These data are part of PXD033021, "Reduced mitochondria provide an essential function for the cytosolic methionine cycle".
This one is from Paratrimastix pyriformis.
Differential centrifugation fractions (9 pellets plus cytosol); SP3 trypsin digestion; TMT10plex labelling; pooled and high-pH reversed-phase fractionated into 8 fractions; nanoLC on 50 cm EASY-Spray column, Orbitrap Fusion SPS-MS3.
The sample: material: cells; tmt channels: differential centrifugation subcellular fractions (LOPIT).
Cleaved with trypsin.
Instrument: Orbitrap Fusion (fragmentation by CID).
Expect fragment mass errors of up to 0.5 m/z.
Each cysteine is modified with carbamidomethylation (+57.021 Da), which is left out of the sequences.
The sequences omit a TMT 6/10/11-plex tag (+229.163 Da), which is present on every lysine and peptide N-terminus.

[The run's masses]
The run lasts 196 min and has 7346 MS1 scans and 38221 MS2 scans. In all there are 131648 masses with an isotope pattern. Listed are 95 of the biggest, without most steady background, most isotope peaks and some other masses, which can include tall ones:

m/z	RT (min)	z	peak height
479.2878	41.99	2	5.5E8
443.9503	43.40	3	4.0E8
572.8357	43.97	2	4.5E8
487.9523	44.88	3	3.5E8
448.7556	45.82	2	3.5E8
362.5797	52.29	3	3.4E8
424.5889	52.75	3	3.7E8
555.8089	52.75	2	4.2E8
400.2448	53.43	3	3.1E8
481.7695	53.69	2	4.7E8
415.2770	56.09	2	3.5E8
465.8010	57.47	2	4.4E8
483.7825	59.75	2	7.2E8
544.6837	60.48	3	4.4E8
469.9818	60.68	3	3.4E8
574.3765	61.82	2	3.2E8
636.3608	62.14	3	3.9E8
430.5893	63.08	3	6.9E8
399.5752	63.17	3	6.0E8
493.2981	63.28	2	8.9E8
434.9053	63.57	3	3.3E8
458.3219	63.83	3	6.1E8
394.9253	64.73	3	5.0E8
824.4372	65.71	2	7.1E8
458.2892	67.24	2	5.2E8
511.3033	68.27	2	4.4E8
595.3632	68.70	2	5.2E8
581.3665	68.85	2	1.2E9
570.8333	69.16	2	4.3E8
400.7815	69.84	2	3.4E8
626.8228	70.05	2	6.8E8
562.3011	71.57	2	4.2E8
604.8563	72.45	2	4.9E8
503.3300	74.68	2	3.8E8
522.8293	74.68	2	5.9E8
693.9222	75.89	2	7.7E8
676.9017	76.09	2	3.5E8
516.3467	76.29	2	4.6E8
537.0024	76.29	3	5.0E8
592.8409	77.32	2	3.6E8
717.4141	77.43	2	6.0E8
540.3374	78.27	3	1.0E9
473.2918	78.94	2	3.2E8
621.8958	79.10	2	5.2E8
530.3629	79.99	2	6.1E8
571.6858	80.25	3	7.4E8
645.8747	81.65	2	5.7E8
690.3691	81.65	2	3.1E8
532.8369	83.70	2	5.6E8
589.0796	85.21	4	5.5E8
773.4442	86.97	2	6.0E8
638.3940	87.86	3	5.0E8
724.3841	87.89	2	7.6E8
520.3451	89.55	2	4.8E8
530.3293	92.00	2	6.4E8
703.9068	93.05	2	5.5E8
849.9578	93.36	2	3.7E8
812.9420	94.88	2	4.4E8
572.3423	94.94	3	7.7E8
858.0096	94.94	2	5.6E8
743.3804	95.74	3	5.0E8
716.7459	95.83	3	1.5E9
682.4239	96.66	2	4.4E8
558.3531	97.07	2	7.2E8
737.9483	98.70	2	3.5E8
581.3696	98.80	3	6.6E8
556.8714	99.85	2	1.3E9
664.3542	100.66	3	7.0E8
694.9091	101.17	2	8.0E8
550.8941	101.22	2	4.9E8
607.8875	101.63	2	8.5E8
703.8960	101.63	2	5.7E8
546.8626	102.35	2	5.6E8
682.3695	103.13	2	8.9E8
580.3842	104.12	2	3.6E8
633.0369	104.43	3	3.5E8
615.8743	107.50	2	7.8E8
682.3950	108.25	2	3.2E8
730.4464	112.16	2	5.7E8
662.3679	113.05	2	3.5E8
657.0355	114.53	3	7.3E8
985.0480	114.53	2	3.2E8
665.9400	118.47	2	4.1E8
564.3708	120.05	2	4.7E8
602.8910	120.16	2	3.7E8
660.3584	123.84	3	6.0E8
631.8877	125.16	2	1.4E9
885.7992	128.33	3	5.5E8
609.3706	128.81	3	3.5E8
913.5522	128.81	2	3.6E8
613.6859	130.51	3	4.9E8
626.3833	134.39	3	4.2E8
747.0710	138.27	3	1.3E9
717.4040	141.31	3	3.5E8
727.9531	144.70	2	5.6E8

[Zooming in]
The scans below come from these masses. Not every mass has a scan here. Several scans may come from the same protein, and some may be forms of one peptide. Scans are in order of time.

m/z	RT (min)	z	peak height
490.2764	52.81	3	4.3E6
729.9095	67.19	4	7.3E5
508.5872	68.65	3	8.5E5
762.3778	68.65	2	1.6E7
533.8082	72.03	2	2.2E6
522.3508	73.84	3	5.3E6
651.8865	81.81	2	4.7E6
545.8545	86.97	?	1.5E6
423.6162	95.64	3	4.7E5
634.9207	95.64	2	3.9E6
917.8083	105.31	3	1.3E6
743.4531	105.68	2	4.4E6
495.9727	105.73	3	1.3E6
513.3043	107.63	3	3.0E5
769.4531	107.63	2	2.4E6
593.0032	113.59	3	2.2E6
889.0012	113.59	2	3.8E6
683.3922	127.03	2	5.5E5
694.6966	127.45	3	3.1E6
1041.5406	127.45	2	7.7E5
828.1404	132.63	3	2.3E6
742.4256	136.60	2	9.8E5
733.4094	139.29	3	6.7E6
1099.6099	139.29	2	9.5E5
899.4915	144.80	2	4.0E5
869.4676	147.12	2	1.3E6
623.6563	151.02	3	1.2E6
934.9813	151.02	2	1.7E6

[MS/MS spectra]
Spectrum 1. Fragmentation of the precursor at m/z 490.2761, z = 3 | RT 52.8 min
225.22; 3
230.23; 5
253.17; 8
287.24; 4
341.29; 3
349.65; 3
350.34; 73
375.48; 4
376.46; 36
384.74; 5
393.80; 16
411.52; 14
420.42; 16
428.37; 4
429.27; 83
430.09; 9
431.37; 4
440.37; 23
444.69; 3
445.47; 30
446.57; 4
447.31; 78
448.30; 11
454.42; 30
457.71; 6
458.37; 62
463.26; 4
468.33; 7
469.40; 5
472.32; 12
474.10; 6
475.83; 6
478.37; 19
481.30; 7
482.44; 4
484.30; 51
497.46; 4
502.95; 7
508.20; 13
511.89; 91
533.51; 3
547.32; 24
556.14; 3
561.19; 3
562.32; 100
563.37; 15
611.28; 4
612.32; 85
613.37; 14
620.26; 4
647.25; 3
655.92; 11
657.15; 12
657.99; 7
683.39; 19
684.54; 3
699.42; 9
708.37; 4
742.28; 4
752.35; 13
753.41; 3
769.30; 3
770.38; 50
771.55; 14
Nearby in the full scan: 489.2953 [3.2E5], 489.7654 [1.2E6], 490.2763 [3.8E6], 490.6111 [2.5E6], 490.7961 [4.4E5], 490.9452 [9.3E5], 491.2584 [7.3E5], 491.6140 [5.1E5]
Best candidate: GPLDASHDAK
Assignment confidence: 0.99
Protein: Nitroreductase family (PAPYR_3425, A0ABQ8URP8)
Assigned peaks:
| m/z | ion |
|---|---|
| 447.31 | y2 +AK |
| 562.32 | y3 +D |
| 699.42 | y4 +H |
| 350.34 | y4^2 |
| 393.80 | y5^2 +S |
| 287.24 | b1 +G |
| 497.46 | b3 +PL |
| 612.32 | b4 +D |
| 683.39 | b5 +A |
| 770.38 | b6 +S |
| 454.42 | b7^2 +H |
| 511.89 | b8^2 +D |
| 547.32 | b9^2 +A |
| 420.42 | y6-18^2 |
| 752.35 | b6-18 |
| 445.47 | b7-18^2 |
| 429.27 | y6^2 or y2-18 |
| 484.30 | parent-18^3 |
| 448.30 | y2+i |
| 563.37 | y3+i |
| 613.37 | b4+i |
| 684.54 | b5+i |
| 753.41 | b6-18+i |
| 771.55 | b6+i |

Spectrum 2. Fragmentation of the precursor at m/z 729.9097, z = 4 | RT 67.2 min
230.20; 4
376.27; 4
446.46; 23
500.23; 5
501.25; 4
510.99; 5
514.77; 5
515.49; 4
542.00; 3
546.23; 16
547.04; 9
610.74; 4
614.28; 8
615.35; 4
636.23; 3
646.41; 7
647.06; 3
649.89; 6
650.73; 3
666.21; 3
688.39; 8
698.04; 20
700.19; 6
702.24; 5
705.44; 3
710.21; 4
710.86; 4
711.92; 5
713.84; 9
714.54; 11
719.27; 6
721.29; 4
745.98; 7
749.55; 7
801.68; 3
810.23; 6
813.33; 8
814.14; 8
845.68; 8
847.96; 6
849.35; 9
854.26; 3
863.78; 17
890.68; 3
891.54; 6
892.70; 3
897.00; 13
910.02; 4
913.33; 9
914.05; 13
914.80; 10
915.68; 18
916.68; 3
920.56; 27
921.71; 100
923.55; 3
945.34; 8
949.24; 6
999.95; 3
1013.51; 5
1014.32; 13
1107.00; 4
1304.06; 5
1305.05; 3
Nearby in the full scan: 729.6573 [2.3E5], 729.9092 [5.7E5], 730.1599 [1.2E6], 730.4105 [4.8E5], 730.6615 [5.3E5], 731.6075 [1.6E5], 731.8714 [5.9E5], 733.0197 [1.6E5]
Best candidate: VGYRPPEAQAQAQAEAEGTKK
Assignment confidence: 0.99
Protein: protein-tyrosine-phosphatase (PAPYR_3246, A0ABQ8UN49)
Assigned peaks:
| m/z | ion |
|---|---|
| 376.27 | y1 +K |
| 891.54 | y4 +GTK |
| 446.46 | y4^2 |
| 510.99 | y5^2 +E |
| 546.23 | y6^2 +A |
| 646.41 | y8^2 +AE |
| 745.98 | y10^2 +AQ |
| 810.23 | y11^2 +Q |
| 845.68 | y12^2 +A |
| 945.34 | y14^2 +AQ |
| 863.78 | y20^3 |
| 705.44 | b4 |
| 514.77 | b7^2 +PPE |
| 614.28 | b9^2 +AQ |
| 649.89 | b10^2 +A |
| 713.84 | b11^2 +Q |
| 749.55 | b12^2 +A |
| 849.35 | b14^2 +QA |
| 913.33 | b15^2 +E |
| 949.24 | b16^2 +A |
| 1013.51 | b17^2 +E |
| 688.39 | b4-17 |
| 892.70 | y4+i |

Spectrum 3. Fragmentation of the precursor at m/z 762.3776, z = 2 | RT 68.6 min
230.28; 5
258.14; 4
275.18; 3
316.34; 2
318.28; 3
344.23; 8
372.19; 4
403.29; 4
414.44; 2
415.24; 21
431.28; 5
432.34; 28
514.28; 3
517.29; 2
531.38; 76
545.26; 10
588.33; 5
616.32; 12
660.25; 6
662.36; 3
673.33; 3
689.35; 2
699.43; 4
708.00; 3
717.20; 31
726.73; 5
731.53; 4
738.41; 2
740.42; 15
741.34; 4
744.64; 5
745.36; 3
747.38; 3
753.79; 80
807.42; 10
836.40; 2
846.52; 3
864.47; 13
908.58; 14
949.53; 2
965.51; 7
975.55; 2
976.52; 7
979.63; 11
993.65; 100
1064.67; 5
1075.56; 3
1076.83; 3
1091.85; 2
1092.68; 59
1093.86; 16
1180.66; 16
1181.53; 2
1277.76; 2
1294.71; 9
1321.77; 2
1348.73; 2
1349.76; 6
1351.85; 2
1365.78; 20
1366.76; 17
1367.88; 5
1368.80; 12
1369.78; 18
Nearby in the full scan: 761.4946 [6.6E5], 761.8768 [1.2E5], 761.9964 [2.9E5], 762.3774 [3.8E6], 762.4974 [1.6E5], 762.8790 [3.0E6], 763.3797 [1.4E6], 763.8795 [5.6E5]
Best candidate: NSNATFEVPCR
Assignment confidence: 0.99
Protein: Transmembrane 9 superfamily member (PAPYR_2327, A0ABQ8UQ47)
Assigned peaks:
| m/z | ion |
|---|---|
| 432.34 | y3 +PCR |
| 531.38 | y4 +V |
| 807.42 | y6 +FE |
| 908.58 | y7 +T |
| 979.63 | y8 +A |
| 1180.66 | y10 +SN |
| 344.23 | b1 +N |
| 431.28 | b2 +S |
| 545.26 | b3 +N |
| 616.32 | b4 +A |
| 717.20 | b5 +T |
| 864.47 | b6 +F |
| 993.65 | b7 +E |
| 1092.68 | b8 +V |
| 1349.76 | b10 +PC |
| 318.28 | y2-17 |
| 415.24 | y3-17 |
| 514.28 | y4-17 |
| 699.43 | b5-18 |
| 846.52 | b6-18 |
| 975.55 | b7-18 |
| 976.52 | b7-17 |
| 316.34 | a1 |
| 403.29 | a2 |
| 517.29 | a3 |
| 588.33 | a4 |
| 965.51 | a7 |
| 1064.67 | a8 |
| 753.79 | parent-18^2 |
| 1093.86 | b8+i |
| 1181.53 | y10+i |

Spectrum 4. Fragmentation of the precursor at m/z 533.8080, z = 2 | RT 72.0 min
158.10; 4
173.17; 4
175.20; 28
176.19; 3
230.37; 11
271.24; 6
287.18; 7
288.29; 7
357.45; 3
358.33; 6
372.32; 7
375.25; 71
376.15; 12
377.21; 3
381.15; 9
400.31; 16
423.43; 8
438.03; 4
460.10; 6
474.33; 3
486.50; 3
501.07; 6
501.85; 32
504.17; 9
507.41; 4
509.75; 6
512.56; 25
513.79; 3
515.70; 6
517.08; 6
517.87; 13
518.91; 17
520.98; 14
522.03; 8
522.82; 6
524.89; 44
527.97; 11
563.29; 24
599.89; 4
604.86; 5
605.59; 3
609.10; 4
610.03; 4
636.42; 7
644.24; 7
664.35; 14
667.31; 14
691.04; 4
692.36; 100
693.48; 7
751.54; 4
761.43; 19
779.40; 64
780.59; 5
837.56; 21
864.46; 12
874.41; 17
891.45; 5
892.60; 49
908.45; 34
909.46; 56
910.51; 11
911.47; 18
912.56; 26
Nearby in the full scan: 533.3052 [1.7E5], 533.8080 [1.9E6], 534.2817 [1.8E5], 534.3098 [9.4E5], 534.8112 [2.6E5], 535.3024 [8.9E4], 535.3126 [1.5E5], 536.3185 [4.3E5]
Best candidate: GLYESLR
Assignment confidence: 0.99
Protein: Protein kinase domain-containing protein (PAPYR_11843, A0ABQ8U8F6)
Assigned peaks:
| m/z | ion |
|---|---|
| 175.20 | y1 +R |
| 288.29 | y2 +L |
| 375.25 | y3 +S |
| 504.17 | y4 +E |
| 667.31 | y5 +Y |
| 287.18 | b1 +G |
| 400.31 | b2 +L |
| 563.29 | b3 +Y |
| 692.36 | b4 +E |
| 779.40 | b5 +S |
| 892.60 | b6 +L |
| 158.10 | y1-17 |
| 271.24 | y2-17 |
| 761.43 | b5-18 |
| 874.41 | b6-18 |
| 372.32 | a2 |
| 664.35 | a4 |
| 864.46 | a6 |
| 524.89 | parent-18^2 |
| 376.15 | y3+i |
| 693.48 | b4+i |
| 780.59 | b5+i |

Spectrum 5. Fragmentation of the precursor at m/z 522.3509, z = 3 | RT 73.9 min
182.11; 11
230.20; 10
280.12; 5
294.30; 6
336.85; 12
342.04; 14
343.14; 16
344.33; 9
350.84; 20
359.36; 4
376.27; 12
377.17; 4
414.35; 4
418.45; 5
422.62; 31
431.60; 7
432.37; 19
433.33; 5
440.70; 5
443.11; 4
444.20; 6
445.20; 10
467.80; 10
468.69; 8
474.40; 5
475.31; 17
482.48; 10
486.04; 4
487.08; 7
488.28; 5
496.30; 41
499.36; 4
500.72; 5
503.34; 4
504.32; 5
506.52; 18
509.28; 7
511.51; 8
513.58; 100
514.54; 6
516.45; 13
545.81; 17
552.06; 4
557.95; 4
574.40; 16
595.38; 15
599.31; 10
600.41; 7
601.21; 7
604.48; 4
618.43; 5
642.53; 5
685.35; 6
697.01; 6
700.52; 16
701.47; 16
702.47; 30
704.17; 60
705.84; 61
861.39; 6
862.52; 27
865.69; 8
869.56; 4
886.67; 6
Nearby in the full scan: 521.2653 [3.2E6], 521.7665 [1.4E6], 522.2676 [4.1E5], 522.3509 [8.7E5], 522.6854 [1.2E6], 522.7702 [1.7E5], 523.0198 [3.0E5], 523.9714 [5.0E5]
Best candidate: KIYQVVK
Assignment confidence: 0.99
Protein: Transmembrane 9 superfamily member (PAPYR_2327, A0ABQ8UQ47)
Assigned peaks:
| m/z | ion |
|---|---|
| 376.27 | y1 +K |
| 475.31 | y2 +V |
| 574.40 | y3 +V |
| 702.47 | y4 +Q |
| 294.30 | b1^2 +K |
| 700.52 | b2 +I |
| 350.84 | b2^2 |
| 432.37 | b3^2 +Y |
| 496.30 | b4^2 +Q |
| 545.81 | b5^2 +V |
| 595.38 | b6^2 +V |
| 516.45 | parent-18^3 |
| 377.17 | y1+i |

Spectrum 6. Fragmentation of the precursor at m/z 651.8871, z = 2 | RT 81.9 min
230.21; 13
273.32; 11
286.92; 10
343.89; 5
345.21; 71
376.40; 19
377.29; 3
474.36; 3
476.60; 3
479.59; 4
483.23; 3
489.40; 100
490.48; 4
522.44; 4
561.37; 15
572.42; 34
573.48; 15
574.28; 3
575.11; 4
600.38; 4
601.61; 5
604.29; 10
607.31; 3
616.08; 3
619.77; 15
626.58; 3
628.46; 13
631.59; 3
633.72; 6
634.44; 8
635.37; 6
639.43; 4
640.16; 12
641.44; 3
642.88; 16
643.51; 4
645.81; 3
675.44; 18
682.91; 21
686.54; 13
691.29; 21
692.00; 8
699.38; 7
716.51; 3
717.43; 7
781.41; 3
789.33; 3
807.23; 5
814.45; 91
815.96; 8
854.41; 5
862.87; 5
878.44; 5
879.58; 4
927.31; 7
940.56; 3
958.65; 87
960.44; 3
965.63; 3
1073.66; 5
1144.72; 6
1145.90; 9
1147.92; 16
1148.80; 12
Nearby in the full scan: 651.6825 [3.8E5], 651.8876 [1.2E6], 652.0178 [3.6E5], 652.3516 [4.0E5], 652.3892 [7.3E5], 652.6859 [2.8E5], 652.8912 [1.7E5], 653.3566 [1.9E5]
Best candidate: DPSVADLK
Assignment confidence: 0.75
Not ruled out: something unlisted (0.25)
Protein: protein-tyrosine-phosphatase (PAPYR_3246, A0ABQ8UN49), if the peptide is right
Assigned peaks:
| m/z | ion |
|---|---|
| 376.40 | y1 +K |
| 489.40 | y2 +L |
| 604.29 | y3 +D |
| 675.44 | y4 +A |
| 958.65 | y7 +PSV |
| 345.21 | b1 +D |
| 628.46 | b4 +PSV |
| 699.38 | b5 +A |
| 814.45 | b6 +D |
| 940.56 | y7-18 |
| 600.38 | a4 |
| 642.88 | parent-18^2 |
| 377.29 | y1+i |
| 490.48 | y2+i |

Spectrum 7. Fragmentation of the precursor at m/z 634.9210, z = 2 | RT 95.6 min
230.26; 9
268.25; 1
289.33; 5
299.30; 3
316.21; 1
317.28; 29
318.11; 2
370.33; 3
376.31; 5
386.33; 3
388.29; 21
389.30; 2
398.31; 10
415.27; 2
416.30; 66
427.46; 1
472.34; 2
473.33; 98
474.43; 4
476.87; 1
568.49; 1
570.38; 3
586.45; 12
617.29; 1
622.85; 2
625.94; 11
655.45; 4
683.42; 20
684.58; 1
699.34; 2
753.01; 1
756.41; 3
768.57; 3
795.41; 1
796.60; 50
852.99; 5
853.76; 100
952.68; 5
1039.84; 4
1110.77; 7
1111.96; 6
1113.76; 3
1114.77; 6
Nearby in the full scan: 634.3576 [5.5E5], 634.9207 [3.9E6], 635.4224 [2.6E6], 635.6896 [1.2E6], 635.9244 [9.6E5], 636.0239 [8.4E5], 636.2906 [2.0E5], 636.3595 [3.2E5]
Best candidate: SVPGLIPK
Assignment confidence: 0.99
Protein: Transmembrane 9 superfamily member (PAPYR_2327, A0ABQ8UQ47)
Assigned peaks:
| m/z | ion |
|---|---|
| 376.31 | y1 +K |
| 473.33 | y2 +P |
| 586.45 | y3 +I |
| 756.41 | y5 +GL |
| 853.76 | y6 +P |
| 952.68 | y7 +V |
| 317.28 | b1 +S |
| 416.30 | b2 +V |
| 570.38 | b4 +PG |
| 683.42 | b5 +L |
| 796.60 | b6 +I |
| 398.31 | b2-18 |
| 289.33 | a1 |
| 388.29 | a2 |
| 655.45 | a5 |
| 768.57 | a6 |
| 625.94 | parent-18^2 |
| 474.43 | y2+i |
| 684.58 | b5+i |

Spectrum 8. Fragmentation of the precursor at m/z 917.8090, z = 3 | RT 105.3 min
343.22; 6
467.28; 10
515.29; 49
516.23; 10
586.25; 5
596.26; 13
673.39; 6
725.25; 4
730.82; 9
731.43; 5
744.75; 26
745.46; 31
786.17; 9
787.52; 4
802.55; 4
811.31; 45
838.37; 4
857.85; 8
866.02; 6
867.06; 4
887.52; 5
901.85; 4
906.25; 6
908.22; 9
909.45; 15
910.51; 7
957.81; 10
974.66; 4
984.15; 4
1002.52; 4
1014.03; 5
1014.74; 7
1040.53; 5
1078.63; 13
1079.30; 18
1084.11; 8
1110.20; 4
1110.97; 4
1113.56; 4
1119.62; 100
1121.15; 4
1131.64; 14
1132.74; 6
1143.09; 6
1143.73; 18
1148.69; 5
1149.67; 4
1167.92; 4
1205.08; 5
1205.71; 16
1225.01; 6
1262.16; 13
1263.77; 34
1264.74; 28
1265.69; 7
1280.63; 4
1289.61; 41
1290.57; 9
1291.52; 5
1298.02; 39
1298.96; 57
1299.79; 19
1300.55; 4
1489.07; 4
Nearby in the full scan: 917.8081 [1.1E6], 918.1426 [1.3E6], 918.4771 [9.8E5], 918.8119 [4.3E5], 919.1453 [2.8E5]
Best candidate: LGDASLESEKPQEALEEYER
Assignment confidence: 0.99
Protein: Ras-related protein Rab-14 (PAPYR_1082, A0ABQ8UUC0)
Assigned peaks:
| m/z | ion |
|---|---|
| 467.28 | y3 +YER |
| 596.26 | y4 +E |
| 725.25 | y5 +E |
| 838.37 | y6 +L |
| 909.45 | y7 +A |
| 1263.77 | y10 +PQE |
| 811.31 | y11^2 +K |
| 1205.08 | y19^2 |
| 343.22 | b1 +L |
| 515.29 | b3 +GD |
| 586.25 | b4 +A |
| 673.39 | b5 +S |
| 1002.52 | b8 +LES |
| 1131.64 | b9 +E |
| 744.75 | b10^2 +K |
| 957.81 | b14^2 |
| 1014.03 | b15^2 +L |
| 1078.63 | b16^2 +E |
| 1143.09 | b17^2 +E |
| 1289.61 | b19^2 +YE |
| 1110.20 | y17-18^2 |
| 1113.56 | b9-18 |
| 887.52 | a7 |
| 516.23 | b3+i |
| 910.51 | y7+i |
| 1132.74 | b9+i |
| 1264.74 | y10+i |

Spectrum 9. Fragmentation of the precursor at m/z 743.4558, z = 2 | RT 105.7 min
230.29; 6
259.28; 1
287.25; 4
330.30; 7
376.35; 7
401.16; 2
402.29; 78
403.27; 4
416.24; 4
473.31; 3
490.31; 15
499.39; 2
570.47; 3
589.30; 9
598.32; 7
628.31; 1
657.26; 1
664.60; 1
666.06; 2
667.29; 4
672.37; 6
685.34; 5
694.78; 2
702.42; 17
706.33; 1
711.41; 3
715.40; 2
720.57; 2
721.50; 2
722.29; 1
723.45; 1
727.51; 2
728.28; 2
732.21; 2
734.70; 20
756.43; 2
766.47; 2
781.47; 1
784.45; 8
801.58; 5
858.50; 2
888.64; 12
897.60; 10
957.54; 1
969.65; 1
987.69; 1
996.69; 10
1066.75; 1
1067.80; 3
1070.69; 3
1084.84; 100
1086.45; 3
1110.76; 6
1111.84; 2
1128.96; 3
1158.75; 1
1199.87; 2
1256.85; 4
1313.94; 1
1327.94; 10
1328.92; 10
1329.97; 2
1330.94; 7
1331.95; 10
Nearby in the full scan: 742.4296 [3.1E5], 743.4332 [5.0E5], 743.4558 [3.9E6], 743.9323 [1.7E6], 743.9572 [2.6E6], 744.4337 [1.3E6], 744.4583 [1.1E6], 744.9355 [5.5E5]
Best candidate: GDPVSVLVNK
Assignment confidence: 0.99
Protein: Transmembrane 9 superfamily member (PAPYR_2327, A0ABQ8UQ47)
Assigned peaks:
| m/z | ion |
|---|---|
| 376.35 | y1 +K |
| 490.31 | y2 +N |
| 589.30 | y3 +V |
| 702.42 | y4 +L |
| 801.58 | y5 +V |
| 888.64 | y6 +S |
| 1084.84 | y8 +PV |
| 1199.87 | y9 +D |
| 287.25 | b1 +G |
| 402.29 | b2 +D |
| 499.39 | b3 +P |
| 598.32 | b4 +V |
| 685.34 | b5 +S |
| 784.45 | b6 +V |
| 897.60 | b7 +L |
| 996.69 | b8 +V |
| 1110.76 | b9 +N |
| 473.31 | y2-17 |
| 1067.80 | y8-17 |
| 667.29 | b5-18 |
| 766.47 | b6-18 |
| 259.28 | a1 |
| 570.47 | a4 |
| 756.43 | a6 |
| 734.70 | parent-18^2 |
| 403.27 | b2+i |
| 1111.84 | b9+i |

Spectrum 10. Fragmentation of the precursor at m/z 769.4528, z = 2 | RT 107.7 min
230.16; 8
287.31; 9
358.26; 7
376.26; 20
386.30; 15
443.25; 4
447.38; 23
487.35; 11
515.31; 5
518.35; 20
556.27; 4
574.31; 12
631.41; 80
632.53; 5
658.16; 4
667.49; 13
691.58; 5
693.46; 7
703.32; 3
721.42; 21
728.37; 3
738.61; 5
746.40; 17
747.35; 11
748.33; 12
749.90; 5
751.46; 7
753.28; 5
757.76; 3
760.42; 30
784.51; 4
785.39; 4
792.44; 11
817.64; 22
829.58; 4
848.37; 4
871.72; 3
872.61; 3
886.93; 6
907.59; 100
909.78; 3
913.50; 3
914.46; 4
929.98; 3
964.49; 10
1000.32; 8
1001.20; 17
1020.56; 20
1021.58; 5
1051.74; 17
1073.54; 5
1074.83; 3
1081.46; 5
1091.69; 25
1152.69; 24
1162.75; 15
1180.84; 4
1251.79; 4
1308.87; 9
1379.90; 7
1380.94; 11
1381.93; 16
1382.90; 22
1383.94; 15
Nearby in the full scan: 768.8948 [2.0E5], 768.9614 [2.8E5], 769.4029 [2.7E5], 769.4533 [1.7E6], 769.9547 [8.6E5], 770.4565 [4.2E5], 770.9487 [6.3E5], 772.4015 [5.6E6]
Best candidate: GVTSFADLAAK
Assignment confidence: 0.99
Protein: Glucokinase regulatory protein (PAPYR_9112, A0ABQ8UCW1)
Assigned peaks:
| m/z | ion |
|---|---|
| 376.26 | y1 +K |
| 447.38 | y2 +A |
| 518.35 | y3 +A |
| 631.41 | y4 +L |
| 746.40 | y5 +D |
| 817.64 | y6 +A |
| 964.49 | y7 +F |
| 1051.74 | y8 +S |
| 1152.69 | y9 +T |
| 1251.79 | y10 +V |
| 287.31 | b1 +G |
| 386.30 | b2 +V |
| 487.35 | b3 +T |
| 574.31 | b4 +S |
| 721.42 | b5 +F |
| 792.44 | b6 +A |
| 907.59 | b7 +D |
| 1020.56 | b8 +L |
| 1091.69 | b9 +A |
| 1162.75 | b10 +A |
| 728.37 | y5-18 |
| 556.27 | b4-18 |
| 703.32 | b5-18 |
| 1073.54 | b9-18 |
| 693.46 | a5 |
| 760.42 | parent-18^2 |
| 632.53 | y4+i |
| 1021.58 | b8+i |

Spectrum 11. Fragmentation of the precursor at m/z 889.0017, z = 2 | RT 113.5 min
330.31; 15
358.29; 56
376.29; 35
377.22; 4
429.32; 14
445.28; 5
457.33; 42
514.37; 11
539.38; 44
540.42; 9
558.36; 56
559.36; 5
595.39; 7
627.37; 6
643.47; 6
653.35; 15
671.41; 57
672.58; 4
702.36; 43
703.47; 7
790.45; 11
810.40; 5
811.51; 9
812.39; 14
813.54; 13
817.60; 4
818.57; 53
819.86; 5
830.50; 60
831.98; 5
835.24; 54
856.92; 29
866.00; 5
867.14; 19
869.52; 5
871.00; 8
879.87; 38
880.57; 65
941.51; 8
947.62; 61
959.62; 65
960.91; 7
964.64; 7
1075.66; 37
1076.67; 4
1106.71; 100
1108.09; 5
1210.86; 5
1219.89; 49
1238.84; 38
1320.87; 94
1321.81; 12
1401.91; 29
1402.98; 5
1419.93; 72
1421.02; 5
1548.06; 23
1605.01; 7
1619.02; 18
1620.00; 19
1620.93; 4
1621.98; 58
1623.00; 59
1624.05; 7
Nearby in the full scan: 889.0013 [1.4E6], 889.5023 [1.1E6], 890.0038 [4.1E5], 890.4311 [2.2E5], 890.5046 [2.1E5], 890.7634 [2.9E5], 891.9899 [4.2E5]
Best candidate: QVTLFEQYYK
Assignment confidence: 0.99
Protein: protein-tyrosine-phosphatase (PAPYR_3246, A0ABQ8UN49)
Assigned peaks:
| m/z | ion |
|---|---|
| 376.29 | y1 +K |
| 539.38 | y2 +Y |
| 702.36 | y3 +Y |
| 830.50 | y4 +Q |
| 959.62 | y5 +E |
| 1106.71 | y6 +F |
| 1219.89 | y7 +L |
| 1320.87 | y8 +T |
| 1419.93 | y9 +V |
| 358.29 | b1 +Q |
| 457.33 | b2 +V |
| 558.36 | b3 +T |
| 671.41 | b4 +L |
| 818.57 | b5 +F |
| 947.62 | b6 +E |
| 1075.66 | b7 +Q |
| 1238.84 | b8 +Y |
| 812.39 | y4-18 |
| 941.51 | y5-18 |
| 653.35 | b4-18 |
| 330.31 | a1 |
| 429.32 | a2 |
| 643.47 | a4 |
| 790.45 | a5 |
| 1210.86 | a8 |
| 1401.91 | b9 or y9-18 |
| 879.87 | parent-18^2 |
| 377.22 | y1+i |
| 559.36 | b3+i |
| 672.58 | b4+i |
| 703.47 | y3+i |
| 1076.67 | b7+i |
| 1321.81 | y8+i |
| 1421.02 | y9+i |

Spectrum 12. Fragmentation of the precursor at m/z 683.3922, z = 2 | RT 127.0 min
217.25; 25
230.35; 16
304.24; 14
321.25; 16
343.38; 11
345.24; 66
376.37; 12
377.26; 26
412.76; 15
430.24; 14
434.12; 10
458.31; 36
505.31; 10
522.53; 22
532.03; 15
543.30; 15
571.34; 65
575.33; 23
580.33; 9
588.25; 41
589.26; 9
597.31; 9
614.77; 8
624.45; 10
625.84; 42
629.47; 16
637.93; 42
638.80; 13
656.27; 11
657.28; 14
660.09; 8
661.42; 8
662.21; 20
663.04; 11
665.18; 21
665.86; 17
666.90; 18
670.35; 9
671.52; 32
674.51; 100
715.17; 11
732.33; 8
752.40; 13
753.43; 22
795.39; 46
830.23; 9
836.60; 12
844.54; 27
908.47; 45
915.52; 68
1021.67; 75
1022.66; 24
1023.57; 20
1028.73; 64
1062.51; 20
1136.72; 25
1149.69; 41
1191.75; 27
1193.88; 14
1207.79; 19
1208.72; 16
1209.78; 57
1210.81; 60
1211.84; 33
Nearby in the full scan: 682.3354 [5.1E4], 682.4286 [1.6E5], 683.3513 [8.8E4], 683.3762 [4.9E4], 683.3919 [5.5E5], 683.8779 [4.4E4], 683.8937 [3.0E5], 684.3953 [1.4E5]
Best candidate: DLLLCALYR
Assignment confidence: 0.98
Protein: Glucokinase regulatory protein (PAPYR_9112, A0ABQ8UCW1)
Assigned peaks:
| m/z | ion |
|---|---|
| 795.39 | y6 |
| 908.47 | y7 +L |
| 1021.67 | y8 +L |
| 345.24 | b1 +D |
| 458.31 | b2 +L |
| 571.34 | b3 +L |
| 844.54 | b5 +LC |
| 915.52 | b6 +A |
| 1028.73 | b7 +L |
| 1191.75 | b8 +Y |
| 505.31 | y4-17 |
| 430.24 | a2 |
| 674.51 | parent-18^2 |
| 1022.66 | y8+i |

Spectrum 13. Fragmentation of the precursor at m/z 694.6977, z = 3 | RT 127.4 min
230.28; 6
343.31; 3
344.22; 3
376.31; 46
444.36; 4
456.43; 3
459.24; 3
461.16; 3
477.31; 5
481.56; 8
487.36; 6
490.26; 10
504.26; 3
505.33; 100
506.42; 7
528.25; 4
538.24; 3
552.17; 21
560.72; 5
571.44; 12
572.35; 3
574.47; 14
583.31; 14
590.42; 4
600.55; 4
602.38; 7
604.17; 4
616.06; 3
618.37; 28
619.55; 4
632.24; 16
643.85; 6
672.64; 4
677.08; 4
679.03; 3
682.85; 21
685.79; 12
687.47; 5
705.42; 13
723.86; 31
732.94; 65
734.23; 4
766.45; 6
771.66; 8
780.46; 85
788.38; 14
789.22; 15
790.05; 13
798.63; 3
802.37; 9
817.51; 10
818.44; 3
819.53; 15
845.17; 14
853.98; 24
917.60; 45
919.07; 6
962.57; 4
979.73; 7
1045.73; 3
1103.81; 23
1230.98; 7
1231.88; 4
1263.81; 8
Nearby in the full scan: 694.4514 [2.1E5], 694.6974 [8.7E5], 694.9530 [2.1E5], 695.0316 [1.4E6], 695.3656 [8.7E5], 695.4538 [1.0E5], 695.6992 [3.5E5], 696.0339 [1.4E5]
Best candidate: LTSAWEWCNSLEK
Assignment confidence: 0.99
Protein: UPF0652 protein (PAPYR_5856, A0ABQ8UL75)
Assigned peaks:
| m/z | ion |
|---|---|
| 376.31 | y1 +K |
| 505.33 | y2 +E |
| 618.37 | y3 +L |
| 705.42 | y4 +S |
| 819.53 | y5 +N |
| 490.26 | y6^2 +C |
| 583.31 | y7^2 +W |
| 343.31 | b1 +L |
| 444.36 | b2 +T |
| 602.38 | b4 +SA |
| 788.38 | b5 +W |
| 917.60 | b6 +E |
| 459.24 | b6^2 |
| 552.17 | b7^2 +W |
| 632.24 | b8^2 +C |
| 732.94 | b10^2 +NS |
| 789.22 | b11^2 +L |
| 853.98 | b12^2 +E |
| 487.36 | y2-18 |
| 687.47 | y4-18 |
| 802.37 | y5-17 |
| 723.86 | b10-18^2 |
| 780.46 | b11-18^2 |
| 845.17 | b12-18^2 |
| 574.47 | y7-18^2 or a4 |
| 506.42 | y2+i |
| 619.55 | y3+i |

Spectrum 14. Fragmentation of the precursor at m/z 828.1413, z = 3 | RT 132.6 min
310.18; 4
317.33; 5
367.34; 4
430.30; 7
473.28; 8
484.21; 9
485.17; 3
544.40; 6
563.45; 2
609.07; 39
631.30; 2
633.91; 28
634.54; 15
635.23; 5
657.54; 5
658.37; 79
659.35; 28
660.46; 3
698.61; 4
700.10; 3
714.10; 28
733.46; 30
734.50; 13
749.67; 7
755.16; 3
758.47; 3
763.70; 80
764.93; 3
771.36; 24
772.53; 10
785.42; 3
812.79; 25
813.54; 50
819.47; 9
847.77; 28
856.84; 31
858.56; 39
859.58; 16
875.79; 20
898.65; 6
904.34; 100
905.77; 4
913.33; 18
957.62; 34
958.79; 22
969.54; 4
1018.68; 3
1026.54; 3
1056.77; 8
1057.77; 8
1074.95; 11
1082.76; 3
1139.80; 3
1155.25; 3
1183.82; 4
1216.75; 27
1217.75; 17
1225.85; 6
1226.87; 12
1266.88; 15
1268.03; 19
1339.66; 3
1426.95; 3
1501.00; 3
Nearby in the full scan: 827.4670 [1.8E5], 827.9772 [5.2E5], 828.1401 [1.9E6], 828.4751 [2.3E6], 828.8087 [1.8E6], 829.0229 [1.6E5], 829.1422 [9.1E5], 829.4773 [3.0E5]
Best candidate: HPVAVPGEAEPLVVSLPLLCR
Assignment confidence: 0.99
Protein: protein-tyrosine-phosphatase (PAPYR_3246, A0ABQ8UN49)
Assigned peaks:
| m/z | ion |
|---|---|
| 658.37 | y5 |
| 771.36 | y6 +L |
| 858.56 | y7 +S |
| 957.62 | y8 +V |
| 1056.77 | y9 +V |
| 1266.88 | y11 +PL |
| 633.91 | y11^2 |
| 698.61 | y12^2 +E |
| 875.79 | y16^2 |
| 367.34 | b1 +H |
| 563.45 | b3 +PV |
| 634.54 | b4 +A |
| 733.46 | b5 +V |
| 1216.75 | b10 |
| 609.07 | b10^2 |
| 657.54 | b11^2 +P |
| 1426.95 | b12 +L |
| 714.10 | b12^2 |
| 763.70 | b13^2 +V |
| 856.84 | b15^2 +VS |
| 913.33 | b16^2 +L |
| 1074.95 | b19^2 +PLL |
| 847.77 | b15-18^2 |
| 904.34 | b16-18^2 |
| 812.79 | b14^2 or b6-18 |
| 659.35 | y5+i |
| 734.50 | b5+i |
| 772.53 | y6+i |
| 859.58 | y7+i |
| 958.79 | y8+i |
| 1217.75 | b10+i |

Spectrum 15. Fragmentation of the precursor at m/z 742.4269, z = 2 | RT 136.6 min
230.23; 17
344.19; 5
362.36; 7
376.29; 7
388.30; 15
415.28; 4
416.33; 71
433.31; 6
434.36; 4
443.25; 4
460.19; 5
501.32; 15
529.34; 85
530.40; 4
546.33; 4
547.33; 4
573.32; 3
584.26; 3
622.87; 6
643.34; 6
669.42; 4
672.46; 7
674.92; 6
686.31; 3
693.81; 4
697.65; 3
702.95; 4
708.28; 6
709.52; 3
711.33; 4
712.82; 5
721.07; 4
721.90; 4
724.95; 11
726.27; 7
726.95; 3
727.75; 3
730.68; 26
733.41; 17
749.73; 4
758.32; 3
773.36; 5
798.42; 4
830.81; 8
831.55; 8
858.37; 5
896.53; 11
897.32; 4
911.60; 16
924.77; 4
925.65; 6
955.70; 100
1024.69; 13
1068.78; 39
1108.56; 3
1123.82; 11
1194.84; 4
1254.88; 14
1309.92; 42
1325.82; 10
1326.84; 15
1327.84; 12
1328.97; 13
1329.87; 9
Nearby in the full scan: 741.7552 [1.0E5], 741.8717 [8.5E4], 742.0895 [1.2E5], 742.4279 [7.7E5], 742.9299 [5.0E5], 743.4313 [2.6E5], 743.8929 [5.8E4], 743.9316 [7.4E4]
Best candidate: WLPDGLLVADR
Assignment confidence: 0.99
Protein: Uncharacterized protein (PAPYR_4652, A0ABQ8UKL3)
Assigned peaks:
| m/z | ion |
|---|---|
| 460.19 | y4 |
| 573.32 | y5 +L |
| 955.70 | y9 |
| 1068.78 | y10 +L |
| 416.33 | b1 +W |
| 529.34 | b2 +L |
| 798.42 | b5 +PDG |
| 911.60 | b6 +L |
| 1024.69 | b7 +L |
| 1123.82 | b8 +V |
| 1194.84 | b9 +A |
| 1309.92 | b10 +D |
| 443.25 | y4-17 |
| 669.42 | y6-17 |
| 388.30 | a1 |
| 501.32 | a2 |
| 733.41 | parent-18^2 |
| 530.40 | b2+i |

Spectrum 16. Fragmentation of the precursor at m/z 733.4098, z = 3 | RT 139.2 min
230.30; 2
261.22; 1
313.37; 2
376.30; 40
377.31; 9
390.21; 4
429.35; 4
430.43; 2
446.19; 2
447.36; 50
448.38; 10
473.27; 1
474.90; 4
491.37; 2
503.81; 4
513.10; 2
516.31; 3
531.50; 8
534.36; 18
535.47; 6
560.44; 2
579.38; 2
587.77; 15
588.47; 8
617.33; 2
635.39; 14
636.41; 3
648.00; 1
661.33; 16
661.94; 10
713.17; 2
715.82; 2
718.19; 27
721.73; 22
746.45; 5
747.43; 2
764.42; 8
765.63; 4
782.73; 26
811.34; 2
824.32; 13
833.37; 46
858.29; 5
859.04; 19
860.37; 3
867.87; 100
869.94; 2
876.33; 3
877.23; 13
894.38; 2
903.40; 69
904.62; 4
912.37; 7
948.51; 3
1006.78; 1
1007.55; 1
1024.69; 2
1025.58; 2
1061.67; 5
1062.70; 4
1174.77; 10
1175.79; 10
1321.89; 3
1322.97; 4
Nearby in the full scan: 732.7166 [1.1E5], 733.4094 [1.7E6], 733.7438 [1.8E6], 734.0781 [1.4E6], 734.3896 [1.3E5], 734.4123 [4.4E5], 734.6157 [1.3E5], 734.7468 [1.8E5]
Best candidate: AFAEENGLIFLETSAK
Assignment confidence: 0.99
Protein: Ras-related protein Rab-14 (PAPYR_1082, A0ABQ8UUC0)
Assigned peaks:
| m/z | ion |
|---|---|
| 376.30 | y1 +K |
| 447.36 | y2 +A |
| 534.36 | y3 +S |
| 635.39 | y4 +T |
| 764.42 | y5 +E |
| 1024.69 | y7 +FL |
| 948.51 | b7 |
| 1061.67 | b8 +L |
| 531.50 | b8^2 |
| 1174.77 | b9 +I |
| 587.77 | b9^2 |
| 661.33 | b10^2 +F |
| 718.19 | b11^2 +L |
| 782.73 | b12^2 +E |
| 833.37 | b13^2 +T |
| 429.35 | y2-18 |
| 516.31 | y3-18 |
| 746.45 | y5-18 |
| 903.40 | b15-18^2 |
| 377.31 | y1+i |
| 535.47 | y3+i |
| 636.41 | y4+i |
| 747.43 | y5-18+i |
| 1025.58 | y7+i |
| 1062.70 | b8+i |

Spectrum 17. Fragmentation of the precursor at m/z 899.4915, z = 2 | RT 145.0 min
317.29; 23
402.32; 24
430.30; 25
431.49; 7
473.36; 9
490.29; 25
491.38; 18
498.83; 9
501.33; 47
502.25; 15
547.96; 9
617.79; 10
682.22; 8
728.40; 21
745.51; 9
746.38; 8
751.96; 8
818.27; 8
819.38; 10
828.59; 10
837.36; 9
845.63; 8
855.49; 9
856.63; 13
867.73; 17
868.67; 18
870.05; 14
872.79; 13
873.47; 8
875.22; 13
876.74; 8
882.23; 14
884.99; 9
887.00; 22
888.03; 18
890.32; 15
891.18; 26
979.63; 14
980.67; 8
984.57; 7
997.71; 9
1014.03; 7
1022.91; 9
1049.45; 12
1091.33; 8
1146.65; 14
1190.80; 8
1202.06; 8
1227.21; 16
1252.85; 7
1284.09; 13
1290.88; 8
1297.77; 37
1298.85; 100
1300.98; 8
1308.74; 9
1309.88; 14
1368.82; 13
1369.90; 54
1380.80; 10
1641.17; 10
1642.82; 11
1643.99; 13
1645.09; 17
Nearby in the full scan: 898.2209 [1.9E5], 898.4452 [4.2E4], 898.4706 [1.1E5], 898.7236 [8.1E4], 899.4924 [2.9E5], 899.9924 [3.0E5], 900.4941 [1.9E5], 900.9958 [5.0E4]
Best candidate: SIAPFYALSEAFPR
Assignment confidence: 0.99
Protein: protein-tyrosine-phosphatase (PAPYR_3246, A0ABQ8UN49)
Assigned peaks:
| m/z | ion |
|---|---|
| 490.29 | y4 |
| 819.38 | y7 +LSE |
| 1297.77 | y11 |
| 1368.82 | y12 +A |
| 317.29 | b1 +S |
| 430.30 | b2 +I |
| 501.33 | b3 +A |
| 745.51 | b5 +PF |
| 979.63 | b7 +YA |
| 1308.74 | b10 +LSE |
| 873.47 | y8-17 |
| 1290.88 | b10-18 |
| 402.32 | a2 |
| 473.36 | a3 |
| 431.49 | b2+i |
| 502.25 | b3+i |
| 980.67 | b7+i |

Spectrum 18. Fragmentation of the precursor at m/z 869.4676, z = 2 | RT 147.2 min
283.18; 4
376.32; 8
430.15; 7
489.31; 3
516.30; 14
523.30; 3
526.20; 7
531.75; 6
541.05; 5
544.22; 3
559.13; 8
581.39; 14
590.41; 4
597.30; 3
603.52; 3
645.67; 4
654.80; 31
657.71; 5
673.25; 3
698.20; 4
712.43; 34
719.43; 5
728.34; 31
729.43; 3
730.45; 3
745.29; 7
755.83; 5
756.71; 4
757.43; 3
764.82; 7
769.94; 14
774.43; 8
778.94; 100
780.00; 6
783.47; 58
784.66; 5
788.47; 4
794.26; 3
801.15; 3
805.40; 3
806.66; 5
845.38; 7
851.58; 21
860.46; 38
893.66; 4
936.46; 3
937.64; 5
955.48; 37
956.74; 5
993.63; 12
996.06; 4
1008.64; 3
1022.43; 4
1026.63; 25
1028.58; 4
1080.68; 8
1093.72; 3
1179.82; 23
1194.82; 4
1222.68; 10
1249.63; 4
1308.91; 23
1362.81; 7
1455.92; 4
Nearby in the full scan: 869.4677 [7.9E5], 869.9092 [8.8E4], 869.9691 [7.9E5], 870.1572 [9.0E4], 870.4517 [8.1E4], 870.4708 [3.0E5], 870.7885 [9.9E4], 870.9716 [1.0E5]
Best candidate: ANTPVAPLSVEFTY
Assignment confidence: 0.99
Protein: Transmembrane 9 superfamily member (PAPYR_2327, A0ABQ8UQ47)
Assigned peaks:
| m/z | ion |
|---|---|
| 283.18 | y2 +TY |
| 430.15 | y3 +F |
| 559.13 | y4 +E |
| 745.29 | y6 +SV |
| 955.48 | y8 +PL |
| 1026.63 | y9 +A |
| 1222.68 | y11 +PV |
| 516.30 | b3 +ANT |
| 712.43 | b5 +PV |
| 783.47 | b6 +A |
| 993.63 | b8 +PL |
| 1080.68 | b9 +S |
| 1179.82 | b10 +V |
| 1308.91 | b11 +E |
| 1455.92 | b12 +F |
| 728.34 | y6-17 |
| 860.46 | parent-18^2 |
| 729.43 | y6-17+i |
| 784.66 | b6+i |

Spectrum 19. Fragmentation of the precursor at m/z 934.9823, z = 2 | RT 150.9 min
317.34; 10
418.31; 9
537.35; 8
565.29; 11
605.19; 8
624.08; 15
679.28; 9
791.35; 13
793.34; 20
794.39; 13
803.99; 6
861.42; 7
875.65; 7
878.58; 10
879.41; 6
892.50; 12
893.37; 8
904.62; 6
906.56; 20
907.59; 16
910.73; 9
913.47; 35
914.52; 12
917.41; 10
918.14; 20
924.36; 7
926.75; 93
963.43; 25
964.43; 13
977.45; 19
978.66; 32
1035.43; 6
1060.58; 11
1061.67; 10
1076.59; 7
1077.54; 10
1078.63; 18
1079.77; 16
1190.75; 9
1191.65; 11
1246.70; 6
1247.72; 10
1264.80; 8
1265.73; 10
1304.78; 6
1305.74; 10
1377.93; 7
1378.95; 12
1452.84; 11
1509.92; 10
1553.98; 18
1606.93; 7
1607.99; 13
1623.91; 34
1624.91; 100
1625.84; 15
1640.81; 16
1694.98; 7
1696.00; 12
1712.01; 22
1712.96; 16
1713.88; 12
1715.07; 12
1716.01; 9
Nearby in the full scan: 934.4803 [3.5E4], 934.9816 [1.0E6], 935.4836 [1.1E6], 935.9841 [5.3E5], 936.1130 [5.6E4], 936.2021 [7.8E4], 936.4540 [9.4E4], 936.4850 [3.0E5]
Best candidate: STFNNLATWLMDAR
Assignment confidence: 0.99
Protein: Ras-related protein Rab-14 (PAPYR_1082, A0ABQ8UUC0)
Assigned peaks:
| m/z | ion |
|---|---|
| 605.19 | y5 |
| 791.35 | y6 +W |
| 892.50 | y7 +T |
| 963.43 | y8 +A |
| 1076.59 | y9 +L |
| 1190.75 | y10 +N |
| 1304.78 | y11 +N |
| 317.34 | b1 +S |
| 418.31 | b2 +T |
| 565.29 | b3 +F |
| 679.28 | b4 +N |
| 793.34 | b5 +N |
| 906.56 | b6 +L |
| 977.45 | b7 +A |
| 1078.63 | b8 +T |
| 1264.80 | b9 +W |
| 1377.93 | b10 +L |
| 1623.91 | b12 +MD |
| 1694.98 | b13 +A |
| 875.65 | y7-17 |
| 1060.58 | b8-18 |
| 1246.70 | b9-18 |
| 1247.72 | b9-17 |
| 1606.93 | b12-17 |
| 537.35 | a3 |
| 878.58 | a6 |
| 794.39 | b5+i |
| 893.37 | y7+i |
| 964.43 | y8+i |

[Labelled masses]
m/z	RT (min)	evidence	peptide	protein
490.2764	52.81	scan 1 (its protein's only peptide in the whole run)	GPLDASHDAK	Nitroreductase family (A0ABQ8URP8) (rests on one peptide)
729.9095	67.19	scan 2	VGYRPPEAQAQAQAEAEGTKK	protein-tyrosine-phosphatase (A0ABQ8UN49)
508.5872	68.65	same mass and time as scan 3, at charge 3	NSNATFEVPCR	Transmembrane 9 superfamily member (A0ABQ8UQ47)
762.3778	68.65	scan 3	NSNATFEVPCR	Transmembrane 9 superfamily member (A0ABQ8UQ47)
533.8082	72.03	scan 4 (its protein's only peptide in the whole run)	GLYESLR	Protein kinase domain-containing protein (A0ABQ8U8F6) (rests on one peptide)
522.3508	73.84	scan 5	KIYQVVK	Transmembrane 9 superfamily member (A0ABQ8UQ47)
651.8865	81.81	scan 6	DPSVADLK (uncertain)	protein-tyrosine-phosphatase (A0ABQ8UN49), if the peptide is right
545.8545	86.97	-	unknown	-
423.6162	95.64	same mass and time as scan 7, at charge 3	SVPGLIPK	Transmembrane 9 superfamily member (A0ABQ8UQ47)
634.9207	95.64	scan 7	SVPGLIPK	Transmembrane 9 superfamily member (A0ABQ8UQ47)
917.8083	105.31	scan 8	LGDASLESEKPQEALEEYER	Ras-related protein Rab-14 (A0ABQ8UUC0)
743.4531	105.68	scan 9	GDPVSVLVNK	Transmembrane 9 superfamily member (A0ABQ8UQ47)
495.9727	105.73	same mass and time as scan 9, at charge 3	GDPVSVLVNK	Transmembrane 9 superfamily member (A0ABQ8UQ47)
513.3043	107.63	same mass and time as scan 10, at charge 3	GVTSFADLAAK	Glucokinase regulatory protein (A0ABQ8UCW1)
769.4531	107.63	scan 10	GVTSFADLAAK	Glucokinase regulatory protein (A0ABQ8UCW1)
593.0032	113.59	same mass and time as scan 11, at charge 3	QVTLFEQYYK	protein-tyrosine-phosphatase (A0ABQ8UN49)
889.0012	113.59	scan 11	QVTLFEQYYK	protein-tyrosine-phosphatase (A0ABQ8UN49)
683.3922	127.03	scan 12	DLLLCALYR	Glucokinase regulatory protein (A0ABQ8UCW1)
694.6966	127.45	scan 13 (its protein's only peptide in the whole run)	LTSAWEWCNSLEK	UPF0652 protein (A0ABQ8UL75) (rests on one peptide)
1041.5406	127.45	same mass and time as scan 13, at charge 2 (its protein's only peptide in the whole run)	LTSAWEWCNSLEK	UPF0652 protein (A0ABQ8UL75) (rests on one peptide)
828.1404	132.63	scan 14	HPVAVPGEAEPLVVSLPLLCR	protein-tyrosine-phosphatase (A0ABQ8UN49)
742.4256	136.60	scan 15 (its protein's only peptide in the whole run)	WLPDGLLVADR	Uncharacterized protein (A0ABQ8UKL3) (rests on one peptide)
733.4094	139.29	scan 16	AFAEENGLIFLETSAK	Ras-related protein Rab-14 (A0ABQ8UUC0)
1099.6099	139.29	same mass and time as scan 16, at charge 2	AFAEENGLIFLETSAK	Ras-related protein Rab-14 (A0ABQ8UUC0)
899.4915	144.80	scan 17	SIAPFYALSEAFPR	protein-tyrosine-phosphatase (A0ABQ8UN49)
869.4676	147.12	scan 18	ANTPVAPLSVEFTY	Transmembrane 9 superfamily member (A0ABQ8UQ47)
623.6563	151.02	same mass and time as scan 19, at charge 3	STFNNLATWLMDAR	Ras-related protein Rab-14 (A0ABQ8UUC0)
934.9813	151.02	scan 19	STFNNLATWLMDAR	Ras-related protein Rab-14 (A0ABQ8UUC0)

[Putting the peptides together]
- Scans 2, 11, 14 and 17: 4 peptides of protein-tyrosine-phosphatase (PAPYR_3246, A0ABQ8UN49). These scans cover residues 620-629, 970-990, 1340-1353 and 1555-1575 of its 1615 residues. Scan 6 may belong here too.
- Scans 3, 5, 7, 9 and 18: 5 peptides of Transmembrane 9 superfamily member (PAPYR_2327, A0ABQ8UQ47). These scans cover residues 29-38, 189-202, 422-432, 435-442 and 584-590 of its 592 residues.
- Scans 8, 16 and 19: 3 peptides of Ras-related protein Rab-14 (PAPYR_1082, A0ABQ8UUC0). These scans cover residues 219-232, 262-277 and 611-630 of its 871 residues.
- Scans 10 and 12: 2 peptides of Glucokinase regulatory protein (PAPYR_9112, A0ABQ8UCW1). These scans cover residues 595-605 and 663-671 of its 744 residues.